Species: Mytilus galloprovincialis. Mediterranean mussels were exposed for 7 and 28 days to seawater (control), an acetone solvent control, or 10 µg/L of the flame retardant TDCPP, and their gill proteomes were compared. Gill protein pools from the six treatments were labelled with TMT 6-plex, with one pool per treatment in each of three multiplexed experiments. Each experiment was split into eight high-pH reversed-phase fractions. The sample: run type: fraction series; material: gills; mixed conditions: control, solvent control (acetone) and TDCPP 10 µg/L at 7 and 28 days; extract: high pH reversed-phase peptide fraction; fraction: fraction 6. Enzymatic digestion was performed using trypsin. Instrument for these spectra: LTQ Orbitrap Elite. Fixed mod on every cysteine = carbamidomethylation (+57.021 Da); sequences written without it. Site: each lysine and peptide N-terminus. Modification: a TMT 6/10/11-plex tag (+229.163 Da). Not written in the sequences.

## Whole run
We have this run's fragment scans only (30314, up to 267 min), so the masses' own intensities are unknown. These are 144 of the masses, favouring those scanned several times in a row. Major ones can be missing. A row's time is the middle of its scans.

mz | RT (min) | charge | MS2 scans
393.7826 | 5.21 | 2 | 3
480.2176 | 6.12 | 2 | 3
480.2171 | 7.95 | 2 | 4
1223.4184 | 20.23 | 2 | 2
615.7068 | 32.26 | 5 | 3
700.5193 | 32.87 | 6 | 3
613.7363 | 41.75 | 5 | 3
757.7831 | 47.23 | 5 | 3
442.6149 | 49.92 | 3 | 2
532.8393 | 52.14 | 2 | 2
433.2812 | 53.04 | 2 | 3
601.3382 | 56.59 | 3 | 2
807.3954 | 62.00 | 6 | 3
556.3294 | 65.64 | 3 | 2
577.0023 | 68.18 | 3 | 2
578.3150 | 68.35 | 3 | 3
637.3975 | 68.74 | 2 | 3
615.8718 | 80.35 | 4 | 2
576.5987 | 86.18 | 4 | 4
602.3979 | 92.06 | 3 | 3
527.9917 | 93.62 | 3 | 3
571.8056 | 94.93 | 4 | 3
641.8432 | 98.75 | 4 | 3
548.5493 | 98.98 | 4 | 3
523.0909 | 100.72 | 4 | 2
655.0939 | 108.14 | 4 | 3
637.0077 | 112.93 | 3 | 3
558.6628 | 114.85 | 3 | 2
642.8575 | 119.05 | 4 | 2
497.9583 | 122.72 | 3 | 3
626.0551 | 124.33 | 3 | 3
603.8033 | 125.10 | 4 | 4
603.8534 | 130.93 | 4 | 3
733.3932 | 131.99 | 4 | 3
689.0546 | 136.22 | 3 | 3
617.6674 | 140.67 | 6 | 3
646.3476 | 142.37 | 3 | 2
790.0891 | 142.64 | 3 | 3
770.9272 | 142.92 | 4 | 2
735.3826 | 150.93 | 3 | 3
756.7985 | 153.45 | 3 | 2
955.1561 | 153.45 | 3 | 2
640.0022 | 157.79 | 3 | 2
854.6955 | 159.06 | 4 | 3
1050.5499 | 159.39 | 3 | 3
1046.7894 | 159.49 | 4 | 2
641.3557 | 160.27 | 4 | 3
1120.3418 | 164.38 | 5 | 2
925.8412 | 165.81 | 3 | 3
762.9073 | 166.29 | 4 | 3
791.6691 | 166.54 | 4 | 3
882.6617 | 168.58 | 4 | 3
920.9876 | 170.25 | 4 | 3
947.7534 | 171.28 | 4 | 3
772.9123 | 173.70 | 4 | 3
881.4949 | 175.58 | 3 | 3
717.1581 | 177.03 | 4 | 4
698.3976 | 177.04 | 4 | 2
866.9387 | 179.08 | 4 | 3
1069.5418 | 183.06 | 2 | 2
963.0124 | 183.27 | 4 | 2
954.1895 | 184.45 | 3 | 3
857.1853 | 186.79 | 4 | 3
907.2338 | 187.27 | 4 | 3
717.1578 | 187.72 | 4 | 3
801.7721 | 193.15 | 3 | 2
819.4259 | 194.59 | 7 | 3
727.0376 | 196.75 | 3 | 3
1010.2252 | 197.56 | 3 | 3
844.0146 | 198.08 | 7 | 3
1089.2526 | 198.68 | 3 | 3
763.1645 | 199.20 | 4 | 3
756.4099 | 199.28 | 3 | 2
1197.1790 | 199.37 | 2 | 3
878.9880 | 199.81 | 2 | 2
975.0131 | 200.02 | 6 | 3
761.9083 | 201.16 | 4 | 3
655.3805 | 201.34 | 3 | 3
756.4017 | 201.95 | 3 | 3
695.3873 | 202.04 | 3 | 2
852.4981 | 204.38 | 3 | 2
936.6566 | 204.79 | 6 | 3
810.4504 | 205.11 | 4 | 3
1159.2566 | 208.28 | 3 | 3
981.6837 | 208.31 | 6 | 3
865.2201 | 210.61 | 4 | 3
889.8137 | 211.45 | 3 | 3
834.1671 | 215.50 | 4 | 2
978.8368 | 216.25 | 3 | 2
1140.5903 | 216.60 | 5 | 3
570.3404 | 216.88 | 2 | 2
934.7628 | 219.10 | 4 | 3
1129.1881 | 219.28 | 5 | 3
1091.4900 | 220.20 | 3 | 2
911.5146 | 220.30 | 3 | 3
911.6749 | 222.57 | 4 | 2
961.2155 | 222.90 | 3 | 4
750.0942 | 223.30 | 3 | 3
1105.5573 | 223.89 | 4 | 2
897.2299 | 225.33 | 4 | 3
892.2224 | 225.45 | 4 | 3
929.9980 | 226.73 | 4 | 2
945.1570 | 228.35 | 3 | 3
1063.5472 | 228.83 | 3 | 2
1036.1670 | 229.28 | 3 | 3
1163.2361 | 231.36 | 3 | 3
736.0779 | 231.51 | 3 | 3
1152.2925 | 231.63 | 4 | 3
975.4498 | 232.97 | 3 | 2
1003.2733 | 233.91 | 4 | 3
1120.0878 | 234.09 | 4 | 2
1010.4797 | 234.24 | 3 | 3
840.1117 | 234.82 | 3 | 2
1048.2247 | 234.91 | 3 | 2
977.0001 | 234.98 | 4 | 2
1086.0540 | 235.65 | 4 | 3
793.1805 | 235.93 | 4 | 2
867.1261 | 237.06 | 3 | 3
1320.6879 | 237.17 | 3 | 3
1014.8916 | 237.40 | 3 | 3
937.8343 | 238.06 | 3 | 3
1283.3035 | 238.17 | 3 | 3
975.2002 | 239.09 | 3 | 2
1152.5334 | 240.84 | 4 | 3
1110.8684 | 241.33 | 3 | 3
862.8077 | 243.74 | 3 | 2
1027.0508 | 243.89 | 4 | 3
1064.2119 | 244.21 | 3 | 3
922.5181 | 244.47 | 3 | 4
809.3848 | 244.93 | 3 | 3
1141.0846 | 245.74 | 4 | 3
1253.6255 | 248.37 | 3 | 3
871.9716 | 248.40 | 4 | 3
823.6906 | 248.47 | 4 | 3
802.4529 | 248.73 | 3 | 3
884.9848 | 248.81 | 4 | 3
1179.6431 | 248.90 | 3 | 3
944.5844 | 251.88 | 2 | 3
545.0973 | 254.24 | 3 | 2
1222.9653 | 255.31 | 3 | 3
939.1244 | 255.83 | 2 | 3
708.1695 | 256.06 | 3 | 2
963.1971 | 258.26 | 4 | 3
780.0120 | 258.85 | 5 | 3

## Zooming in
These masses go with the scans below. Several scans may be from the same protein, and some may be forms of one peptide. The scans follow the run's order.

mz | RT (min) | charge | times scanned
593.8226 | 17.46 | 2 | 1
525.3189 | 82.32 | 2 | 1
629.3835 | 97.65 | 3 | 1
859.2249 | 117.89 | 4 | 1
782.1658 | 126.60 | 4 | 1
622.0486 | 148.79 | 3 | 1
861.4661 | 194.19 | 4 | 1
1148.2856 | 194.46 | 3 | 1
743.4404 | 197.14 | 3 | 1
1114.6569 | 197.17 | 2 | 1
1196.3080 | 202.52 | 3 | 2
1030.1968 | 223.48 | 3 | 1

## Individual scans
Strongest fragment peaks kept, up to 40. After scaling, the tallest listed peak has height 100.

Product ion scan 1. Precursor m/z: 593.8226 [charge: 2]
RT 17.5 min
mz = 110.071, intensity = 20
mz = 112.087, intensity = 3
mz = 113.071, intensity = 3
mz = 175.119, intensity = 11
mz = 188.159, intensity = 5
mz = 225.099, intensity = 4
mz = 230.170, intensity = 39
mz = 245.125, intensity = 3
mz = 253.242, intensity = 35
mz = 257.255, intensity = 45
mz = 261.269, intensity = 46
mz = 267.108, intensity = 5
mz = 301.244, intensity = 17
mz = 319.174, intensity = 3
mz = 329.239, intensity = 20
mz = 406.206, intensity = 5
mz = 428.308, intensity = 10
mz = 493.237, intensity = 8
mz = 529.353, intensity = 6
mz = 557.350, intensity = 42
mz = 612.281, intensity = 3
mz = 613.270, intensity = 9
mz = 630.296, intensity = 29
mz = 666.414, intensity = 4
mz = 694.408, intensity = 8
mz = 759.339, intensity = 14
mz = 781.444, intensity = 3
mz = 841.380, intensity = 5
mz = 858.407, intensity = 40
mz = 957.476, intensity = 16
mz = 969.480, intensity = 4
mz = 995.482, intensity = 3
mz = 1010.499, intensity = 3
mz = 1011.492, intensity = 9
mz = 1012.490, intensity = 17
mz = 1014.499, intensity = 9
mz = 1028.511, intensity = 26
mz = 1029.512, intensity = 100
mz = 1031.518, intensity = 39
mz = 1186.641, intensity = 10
Peaks accounted for: y1 +R = 175.119, y3 +GS = 319.174, y4 +S = 406.206, y5 +S = 493.237, y6 +H = 630.296, y7 +E = 759.339, y8 +V = 858.407, b1 +V = 329.239, b2 +V = 428.308, b3 +E = 557.350, b4 +H = 694.408, b5 +S = 781.444, y2-NH3 = 245.125, y6-H2O = 612.281, y6-NH3 = 613.270, y8-NH3 = 841.380, a1 = 301.244, a3 = 529.353, a4 = 666.414, precursor = 1186.641, imm. H = 110.071, imm. R-NH3 = 112.087, whole tag = 230.170
Best candidate: VVEHSSGSR
Estimated confidence: near certain

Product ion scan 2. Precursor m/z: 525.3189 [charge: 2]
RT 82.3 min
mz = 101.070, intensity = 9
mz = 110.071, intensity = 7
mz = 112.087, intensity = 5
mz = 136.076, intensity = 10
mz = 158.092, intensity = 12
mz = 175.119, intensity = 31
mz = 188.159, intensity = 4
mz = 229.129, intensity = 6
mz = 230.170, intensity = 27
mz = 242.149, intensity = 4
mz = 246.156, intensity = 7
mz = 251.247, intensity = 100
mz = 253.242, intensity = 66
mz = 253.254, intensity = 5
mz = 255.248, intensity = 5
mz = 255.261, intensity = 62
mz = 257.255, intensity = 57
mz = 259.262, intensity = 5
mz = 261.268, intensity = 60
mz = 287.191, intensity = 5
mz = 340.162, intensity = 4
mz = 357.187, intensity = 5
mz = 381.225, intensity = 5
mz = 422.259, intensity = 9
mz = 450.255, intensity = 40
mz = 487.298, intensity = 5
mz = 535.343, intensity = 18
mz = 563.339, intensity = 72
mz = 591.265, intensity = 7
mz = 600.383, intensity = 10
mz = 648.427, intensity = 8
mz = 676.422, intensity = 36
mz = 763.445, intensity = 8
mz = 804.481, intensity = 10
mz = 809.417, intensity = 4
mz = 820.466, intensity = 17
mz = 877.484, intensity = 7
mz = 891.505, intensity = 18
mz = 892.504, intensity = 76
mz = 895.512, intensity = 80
Peaks accounted for: y1 +R = 175.119, y2 +A = 246.156, y4 +IQ = 487.298, y5 +L = 600.383, y6 +Y = 763.445, b1 +G = 287.191, b2 +Y = 450.255, b3 +L = 563.339, b4 +I = 676.422, b5 +Q = 804.481, y1-NH3 = 158.092, y2-NH3 = 229.129, y3-NH3 = 357.187, a2 = 422.259, a3 = 535.343, a4 = 648.427, imm. Q = 101.070, imm. R-NH3 = 112.087, imm. Y = 136.076, whole tag = 230.170
Best candidate: GYLIQAR
Estimated confidence: near certain

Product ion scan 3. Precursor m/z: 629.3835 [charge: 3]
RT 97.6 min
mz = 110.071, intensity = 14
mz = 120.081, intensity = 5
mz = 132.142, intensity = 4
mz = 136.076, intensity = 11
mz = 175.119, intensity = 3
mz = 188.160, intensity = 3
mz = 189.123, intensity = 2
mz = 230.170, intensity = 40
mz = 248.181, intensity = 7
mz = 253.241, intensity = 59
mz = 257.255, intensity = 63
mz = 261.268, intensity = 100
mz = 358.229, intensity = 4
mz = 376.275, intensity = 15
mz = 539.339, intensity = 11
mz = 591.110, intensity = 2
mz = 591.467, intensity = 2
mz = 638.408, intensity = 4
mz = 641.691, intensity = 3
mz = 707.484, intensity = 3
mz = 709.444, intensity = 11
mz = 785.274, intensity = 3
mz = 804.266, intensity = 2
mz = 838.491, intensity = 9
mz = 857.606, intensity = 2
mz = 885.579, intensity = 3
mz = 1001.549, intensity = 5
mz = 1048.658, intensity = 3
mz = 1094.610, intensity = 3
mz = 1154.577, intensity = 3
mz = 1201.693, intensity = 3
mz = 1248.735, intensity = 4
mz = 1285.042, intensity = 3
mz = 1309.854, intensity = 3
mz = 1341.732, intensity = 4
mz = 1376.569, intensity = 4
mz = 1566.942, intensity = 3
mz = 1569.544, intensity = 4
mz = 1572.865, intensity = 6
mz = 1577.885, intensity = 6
Peaks accounted for: y1 +K = 376.275, y2 +Y = 539.339, y3 +V = 638.408, y4 +A = 709.444, y5 +E = 838.491, y6 +Y = 1001.549, b1 +Q = 358.229, b5 = 1048.658, b7 +EA = 1248.735, imm. Y = 136.076, whole tag = 230.170
Best candidate: QKGIYEAVYK
Estimated confidence: near certain

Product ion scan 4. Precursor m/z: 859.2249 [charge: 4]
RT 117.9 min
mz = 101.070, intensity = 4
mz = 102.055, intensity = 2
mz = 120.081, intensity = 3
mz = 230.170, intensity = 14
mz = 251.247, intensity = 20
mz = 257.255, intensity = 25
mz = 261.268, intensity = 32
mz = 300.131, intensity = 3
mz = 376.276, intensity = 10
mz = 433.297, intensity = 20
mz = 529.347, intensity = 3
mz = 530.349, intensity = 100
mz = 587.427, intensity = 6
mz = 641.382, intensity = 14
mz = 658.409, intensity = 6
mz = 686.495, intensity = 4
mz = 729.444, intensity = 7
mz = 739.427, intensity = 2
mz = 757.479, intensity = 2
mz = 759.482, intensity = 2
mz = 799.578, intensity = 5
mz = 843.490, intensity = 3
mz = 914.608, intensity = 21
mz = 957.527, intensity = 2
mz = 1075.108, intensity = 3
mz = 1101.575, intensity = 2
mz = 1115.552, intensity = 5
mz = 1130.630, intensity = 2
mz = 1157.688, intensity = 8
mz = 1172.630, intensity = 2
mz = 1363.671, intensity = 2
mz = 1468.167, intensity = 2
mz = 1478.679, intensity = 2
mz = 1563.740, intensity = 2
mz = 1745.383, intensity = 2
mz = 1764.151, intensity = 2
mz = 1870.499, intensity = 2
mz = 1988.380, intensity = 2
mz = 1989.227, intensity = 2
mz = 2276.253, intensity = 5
Peaks accounted for: y1 +K = 376.276, y2 +G = 433.297, y3 +P = 530.349, y4 +Q = 658.409, y5 +A = 729.444, y6 +N = 843.490, y7 +N = 957.527, b1 +K = 587.427, b2 +V = 686.495, b3 +I = 799.578, b4 +N[Deamidated] = 914.608, b7 +GAD = 1157.688, y4-NH3 = 641.382, b14-NH3++ = 1130.630, int. NNA = 300.131, imm. Q = 101.070, imm. E = 102.055, imm. F = 120.081, whole tag = 230.170
Best candidate: KVIN[Deamidated]GADKYSYTFTAENNAQPGK
Estimated confidence: very likely

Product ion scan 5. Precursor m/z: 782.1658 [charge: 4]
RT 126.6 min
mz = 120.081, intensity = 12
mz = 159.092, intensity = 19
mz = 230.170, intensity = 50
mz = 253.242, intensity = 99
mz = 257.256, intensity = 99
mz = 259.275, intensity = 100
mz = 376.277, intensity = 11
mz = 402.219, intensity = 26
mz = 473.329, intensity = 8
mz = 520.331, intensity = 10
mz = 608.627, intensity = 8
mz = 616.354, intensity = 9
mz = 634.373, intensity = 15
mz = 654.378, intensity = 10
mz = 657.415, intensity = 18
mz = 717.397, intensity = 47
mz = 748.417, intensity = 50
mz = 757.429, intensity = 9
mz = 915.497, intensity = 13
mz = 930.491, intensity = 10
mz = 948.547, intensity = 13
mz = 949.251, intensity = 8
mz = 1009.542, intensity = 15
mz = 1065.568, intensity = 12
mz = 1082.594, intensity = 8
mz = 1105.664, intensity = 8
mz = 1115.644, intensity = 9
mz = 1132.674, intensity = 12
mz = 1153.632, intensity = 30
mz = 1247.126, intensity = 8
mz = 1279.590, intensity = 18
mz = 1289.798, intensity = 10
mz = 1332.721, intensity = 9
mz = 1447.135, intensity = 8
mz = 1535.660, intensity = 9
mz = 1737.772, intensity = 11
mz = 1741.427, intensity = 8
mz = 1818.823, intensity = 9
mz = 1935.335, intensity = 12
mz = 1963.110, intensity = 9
Peaks accounted for: y1 +K = 376.277, y3 +GS = 520.331, y4 +N = 634.373, y5 +N = 748.417, y6 +K = 1105.664, y8 +AI = 1289.798, y14+++ = 616.354, b2 +GD = 402.219, b9 = 1279.590, b14 = 1737.772, b4-NH3 = 654.378, b6-NH3 = 930.491, b15-H2O = 1818.823, imm. F = 120.081, imm. W = 159.092, whole tag = 230.170
Best candidate: GDIRFEGCDASGGWVAIKNNGSK
Estimated confidence: very likely

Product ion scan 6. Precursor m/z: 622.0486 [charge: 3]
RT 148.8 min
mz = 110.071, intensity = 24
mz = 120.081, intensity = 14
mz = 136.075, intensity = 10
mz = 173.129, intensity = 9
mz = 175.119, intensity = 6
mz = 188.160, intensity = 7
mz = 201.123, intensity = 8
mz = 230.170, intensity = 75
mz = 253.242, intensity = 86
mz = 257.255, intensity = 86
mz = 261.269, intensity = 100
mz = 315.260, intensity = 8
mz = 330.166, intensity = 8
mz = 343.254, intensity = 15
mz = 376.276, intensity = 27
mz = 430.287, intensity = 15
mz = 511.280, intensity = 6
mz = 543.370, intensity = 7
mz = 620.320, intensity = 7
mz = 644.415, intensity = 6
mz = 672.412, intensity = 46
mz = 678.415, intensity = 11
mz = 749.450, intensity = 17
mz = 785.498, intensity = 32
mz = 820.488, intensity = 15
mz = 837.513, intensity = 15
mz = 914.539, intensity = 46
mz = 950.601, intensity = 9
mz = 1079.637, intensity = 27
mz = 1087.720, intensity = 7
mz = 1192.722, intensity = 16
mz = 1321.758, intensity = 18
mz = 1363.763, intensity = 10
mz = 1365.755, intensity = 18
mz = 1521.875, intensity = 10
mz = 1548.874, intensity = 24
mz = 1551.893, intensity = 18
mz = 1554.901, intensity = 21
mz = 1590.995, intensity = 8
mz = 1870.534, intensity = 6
Peaks accounted for: y1 +K = 376.276, y5 = 837.513, y6 +I = 950.601, y7 +E = 1079.637, y8 +L = 1192.722, y9 +E = 1321.758, y11 +SL = 1521.875, b1 +L = 343.254, b2 +S = 430.287, b3 +L = 543.370, b4 +E = 672.412, b5 +L = 785.498, b6 +E = 914.539, y3-NH3 = 678.415, y4-NH3 = 749.450, y5-NH3 = 820.488, a1 = 315.260, a4 = 644.415, int. SLE = 330.166, imm. Y = 136.075, whole tag = 230.170
Best candidate: LSLELEIAAYRK
Estimated confidence: near certain

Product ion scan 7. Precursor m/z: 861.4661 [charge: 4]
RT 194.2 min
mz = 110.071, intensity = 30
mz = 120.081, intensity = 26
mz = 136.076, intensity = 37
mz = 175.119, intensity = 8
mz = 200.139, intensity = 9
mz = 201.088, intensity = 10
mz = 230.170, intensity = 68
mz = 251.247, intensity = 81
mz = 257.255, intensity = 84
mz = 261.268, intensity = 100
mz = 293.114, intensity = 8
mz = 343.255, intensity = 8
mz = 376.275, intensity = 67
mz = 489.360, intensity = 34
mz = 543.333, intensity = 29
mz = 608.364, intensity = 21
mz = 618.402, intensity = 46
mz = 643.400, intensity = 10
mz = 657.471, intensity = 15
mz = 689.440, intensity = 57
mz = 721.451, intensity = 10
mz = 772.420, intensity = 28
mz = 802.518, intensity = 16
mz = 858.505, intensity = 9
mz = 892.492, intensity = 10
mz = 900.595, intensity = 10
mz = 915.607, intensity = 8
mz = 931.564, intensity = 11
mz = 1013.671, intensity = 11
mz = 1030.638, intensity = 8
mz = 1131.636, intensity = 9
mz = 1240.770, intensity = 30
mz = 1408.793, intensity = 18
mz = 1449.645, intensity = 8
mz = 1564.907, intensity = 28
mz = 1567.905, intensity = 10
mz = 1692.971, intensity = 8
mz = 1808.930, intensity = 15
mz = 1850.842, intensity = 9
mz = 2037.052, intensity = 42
Peaks accounted for: y1 +K = 376.275, y2 +L = 489.360, y3 +E = 618.402, y4 +A = 689.440, y5 +I = 802.518, y6 +E = 931.564, y8 +EA = 1131.636, b1 +L = 343.255, b4 +QTA = 643.400, b11 = 1808.930, imm. F = 120.081, imm. Y = 136.076, whole tag = 230.170
Best candidate: LQTAEEDCKFQINIYEAEIAELK
Estimated confidence: very likely

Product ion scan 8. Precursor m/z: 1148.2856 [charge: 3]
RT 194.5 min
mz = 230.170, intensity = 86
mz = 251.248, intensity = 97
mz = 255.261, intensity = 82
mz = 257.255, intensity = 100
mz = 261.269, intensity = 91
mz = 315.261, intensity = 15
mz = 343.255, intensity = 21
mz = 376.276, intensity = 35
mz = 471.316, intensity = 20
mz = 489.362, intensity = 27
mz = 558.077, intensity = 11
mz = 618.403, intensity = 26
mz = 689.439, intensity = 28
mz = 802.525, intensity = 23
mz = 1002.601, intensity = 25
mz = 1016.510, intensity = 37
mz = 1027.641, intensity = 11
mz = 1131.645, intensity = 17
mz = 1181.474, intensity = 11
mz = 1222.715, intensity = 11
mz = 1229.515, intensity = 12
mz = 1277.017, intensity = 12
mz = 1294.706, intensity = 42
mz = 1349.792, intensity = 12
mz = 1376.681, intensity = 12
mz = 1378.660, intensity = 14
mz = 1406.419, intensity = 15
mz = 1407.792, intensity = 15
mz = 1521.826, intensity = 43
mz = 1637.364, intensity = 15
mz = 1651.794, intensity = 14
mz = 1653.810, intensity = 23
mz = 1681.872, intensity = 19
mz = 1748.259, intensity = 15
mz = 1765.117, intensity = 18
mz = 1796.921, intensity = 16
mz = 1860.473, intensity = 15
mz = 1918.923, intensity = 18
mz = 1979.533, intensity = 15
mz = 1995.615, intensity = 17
The same neutral mass as scan 7, at another charge and at about the same time. The peaks in common include that scan's b1, y1, y2, y3, y4, y5 and y8.
Peaks accounted for: y1 +K = 376.276, y2 +L = 489.362, y3 +E = 618.403, y4 +A = 689.439, y5 +I = 802.525, y7 +AE = 1002.601, y8 +E = 1131.645, y9 +Y = 1294.706, y10 +I = 1407.792, y11 +N = 1521.826, b1 +L = 343.255, b2 +Q = 471.316, b7 = 1016.510, a1 = 315.261, whole tag = 230.170
Best candidate: LQTAEEDCKFQINIYEAEIAELK
Estimated confidence: near certain

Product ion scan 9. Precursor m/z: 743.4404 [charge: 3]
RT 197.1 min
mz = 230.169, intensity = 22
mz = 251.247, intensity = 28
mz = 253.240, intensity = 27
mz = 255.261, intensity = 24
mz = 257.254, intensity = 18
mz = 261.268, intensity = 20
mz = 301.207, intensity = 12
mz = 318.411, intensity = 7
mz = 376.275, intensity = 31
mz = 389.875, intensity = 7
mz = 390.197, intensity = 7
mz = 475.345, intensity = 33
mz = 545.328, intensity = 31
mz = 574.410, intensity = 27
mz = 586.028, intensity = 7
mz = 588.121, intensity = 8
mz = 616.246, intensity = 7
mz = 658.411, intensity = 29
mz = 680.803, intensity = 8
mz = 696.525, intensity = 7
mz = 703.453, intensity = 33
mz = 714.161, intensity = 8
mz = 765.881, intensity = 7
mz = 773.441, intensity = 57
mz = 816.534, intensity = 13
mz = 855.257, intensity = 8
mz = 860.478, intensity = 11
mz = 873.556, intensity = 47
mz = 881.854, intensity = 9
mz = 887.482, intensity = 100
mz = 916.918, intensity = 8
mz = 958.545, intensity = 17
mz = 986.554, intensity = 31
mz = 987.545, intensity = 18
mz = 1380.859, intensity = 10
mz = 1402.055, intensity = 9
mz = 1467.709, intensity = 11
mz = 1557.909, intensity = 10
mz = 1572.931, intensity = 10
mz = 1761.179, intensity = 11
Peaks accounted for: y1 +K = 376.275, y2 +V = 475.345, y3 +V = 574.410, y4 +E = 703.453, y5 +L = 816.534, y6 +G = 873.556, b1 +A = 301.207, b3 +PF = 545.328, b4 +I = 658.411, b5 +D = 773.441, b6 +N = 887.482, b7 +V = 986.554, whole tag = 230.169
Best candidate: APFIDNVQQLGLEVVK
Estimated confidence: near certain

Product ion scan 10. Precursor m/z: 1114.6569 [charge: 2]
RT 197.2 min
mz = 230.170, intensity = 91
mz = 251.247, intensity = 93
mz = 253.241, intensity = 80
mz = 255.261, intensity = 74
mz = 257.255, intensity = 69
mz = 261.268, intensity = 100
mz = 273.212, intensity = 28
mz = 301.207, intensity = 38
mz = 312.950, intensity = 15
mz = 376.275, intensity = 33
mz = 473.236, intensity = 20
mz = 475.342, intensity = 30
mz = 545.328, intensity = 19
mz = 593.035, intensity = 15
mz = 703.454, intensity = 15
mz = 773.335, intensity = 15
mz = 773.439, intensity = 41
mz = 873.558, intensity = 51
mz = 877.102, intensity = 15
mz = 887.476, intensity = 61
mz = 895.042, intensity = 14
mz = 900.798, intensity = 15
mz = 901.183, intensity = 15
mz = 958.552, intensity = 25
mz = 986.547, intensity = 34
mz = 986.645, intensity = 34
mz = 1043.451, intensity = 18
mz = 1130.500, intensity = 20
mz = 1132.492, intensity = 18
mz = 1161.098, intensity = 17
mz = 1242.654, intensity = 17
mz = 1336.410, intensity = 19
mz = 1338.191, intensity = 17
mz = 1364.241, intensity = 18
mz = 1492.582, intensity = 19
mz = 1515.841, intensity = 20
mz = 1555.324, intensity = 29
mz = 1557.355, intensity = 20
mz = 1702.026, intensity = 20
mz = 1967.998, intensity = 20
Same neutral mass as scan 9, in a different charge state and at about the same time. Recurring here: scan 9's b3, b5, b6, b7, y1, y2, y4 and y6.
Peaks accounted for: y1 +K = 376.275, y2 +V = 475.342, y4 +EV = 703.454, y6 +GL = 873.558, y7 +L = 986.645, b1 +A = 301.207, b3 +PF = 545.328, b5 +ID = 773.439, b6 +N = 887.476, b7 +V = 986.547, b9 +QQ = 1242.654, a1 = 273.212, a7 = 958.552, int. PFID = 473.236, whole tag = 230.170
Best candidate: APFIDNVQQLGLEVVK
Estimated confidence: near certain

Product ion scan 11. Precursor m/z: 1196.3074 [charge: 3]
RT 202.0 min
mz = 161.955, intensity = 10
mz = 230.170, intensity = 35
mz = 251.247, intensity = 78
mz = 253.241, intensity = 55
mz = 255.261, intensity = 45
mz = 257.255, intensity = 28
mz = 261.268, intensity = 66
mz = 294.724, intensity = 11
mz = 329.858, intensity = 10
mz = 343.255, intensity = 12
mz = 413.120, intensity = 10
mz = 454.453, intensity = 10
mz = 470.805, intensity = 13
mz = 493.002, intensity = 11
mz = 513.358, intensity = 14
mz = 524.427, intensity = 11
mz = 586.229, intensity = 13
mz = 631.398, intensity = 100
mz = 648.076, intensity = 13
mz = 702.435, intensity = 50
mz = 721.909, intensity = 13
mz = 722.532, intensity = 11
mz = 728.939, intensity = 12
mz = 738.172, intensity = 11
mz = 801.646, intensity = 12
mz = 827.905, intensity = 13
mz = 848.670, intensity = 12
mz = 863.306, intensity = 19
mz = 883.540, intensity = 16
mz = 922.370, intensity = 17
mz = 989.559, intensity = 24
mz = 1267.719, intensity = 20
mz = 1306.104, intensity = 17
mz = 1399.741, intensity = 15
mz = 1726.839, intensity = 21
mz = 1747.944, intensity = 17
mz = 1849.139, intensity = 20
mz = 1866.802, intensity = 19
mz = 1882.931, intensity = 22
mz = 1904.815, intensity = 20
Peaks accounted for: y4 = 631.398, y5 +A = 702.435, y7 +TW = 989.559, b1 +L = 343.255, b3 +VA = 513.358, b14 = 1882.931, b10-H2O++ = 721.909, whole tag = 230.170
Best candidate: LVASGMKDEASYGDIIVENFTWAPTGK
Estimated confidence: toss-up

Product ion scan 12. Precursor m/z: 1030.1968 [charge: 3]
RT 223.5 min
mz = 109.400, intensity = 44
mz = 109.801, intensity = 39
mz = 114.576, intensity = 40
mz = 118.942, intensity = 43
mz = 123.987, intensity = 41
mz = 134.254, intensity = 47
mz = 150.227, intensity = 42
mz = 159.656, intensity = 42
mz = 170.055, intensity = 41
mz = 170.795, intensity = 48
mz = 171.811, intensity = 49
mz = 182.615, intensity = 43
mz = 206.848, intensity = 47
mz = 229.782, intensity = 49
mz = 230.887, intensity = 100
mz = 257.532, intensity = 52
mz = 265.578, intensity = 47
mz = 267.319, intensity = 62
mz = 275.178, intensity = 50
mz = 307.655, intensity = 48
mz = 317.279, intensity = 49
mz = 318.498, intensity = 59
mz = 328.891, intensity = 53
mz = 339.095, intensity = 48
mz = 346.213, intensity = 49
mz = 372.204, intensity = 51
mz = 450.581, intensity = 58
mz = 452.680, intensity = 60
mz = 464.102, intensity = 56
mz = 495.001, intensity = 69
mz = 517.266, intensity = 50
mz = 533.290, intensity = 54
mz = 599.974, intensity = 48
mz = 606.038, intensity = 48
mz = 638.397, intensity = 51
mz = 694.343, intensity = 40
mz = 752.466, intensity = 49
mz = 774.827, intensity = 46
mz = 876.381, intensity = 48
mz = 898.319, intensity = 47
Peaks accounted for: no assignments
Best candidate: unknown

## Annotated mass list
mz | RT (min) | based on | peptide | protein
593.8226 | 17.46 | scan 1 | VVEHSSGSR | Uncharacterized protein (A0A8B6HIV7)
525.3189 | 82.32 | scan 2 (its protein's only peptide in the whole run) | GYLIQAR | Reelin domain-containing protein (A0A3L5TUU4) (rests on one peptide)
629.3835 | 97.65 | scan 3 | QKGIYEAVYK | Xaa-Pro dipeptidase (A0A8B6H1I8)
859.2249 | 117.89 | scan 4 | KVIN[Deamidated]GADKYSYTFTAENNAQPGK | Uncharacterized protein (A0A8B6HIV7)
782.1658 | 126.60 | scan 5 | GDIRFEGCDASGGWVAIKNNGSK | Uncharacterized protein (A0A8B6HIV7)
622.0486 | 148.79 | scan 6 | LSLELEIAAYRK | Uncharacterized protein (A0A8B6HIV7)
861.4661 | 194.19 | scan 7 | LQTAEEDCKFQINIYEAEIAELK | Uncharacterized protein (A0A8B6HIV7)
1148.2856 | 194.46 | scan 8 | LQTAEEDCKFQINIYEAEIAELK | Uncharacterized protein (A0A8B6HIV7)
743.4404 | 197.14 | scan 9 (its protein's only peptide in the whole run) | APFIDNVQQLGLEVVK | Twinfilin (A0A8B6C4B5) (rests on one peptide)
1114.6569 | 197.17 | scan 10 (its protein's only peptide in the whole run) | APFIDNVQQLGLEVVK | Twinfilin (A0A8B6C4B5) (rests on one peptide)
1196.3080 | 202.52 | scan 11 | LVASGMKDEASYGDIIVENFTWAPTGK (uncertain) | Uncharacterized protein (A0A8B6HIV7), if the peptide is right
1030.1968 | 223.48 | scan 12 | unlabelled | -

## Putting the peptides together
- Scans 1, 4, 5, 6, 7 and 8: 5 peptides of Uncharacterized protein (MGAL_10B077567, A0A8B6HIV7). These scans cover residues 247-269, 414-425, 437-445, 485-507 and 518-540 of its 590 residues. Scan 11 may belong here too.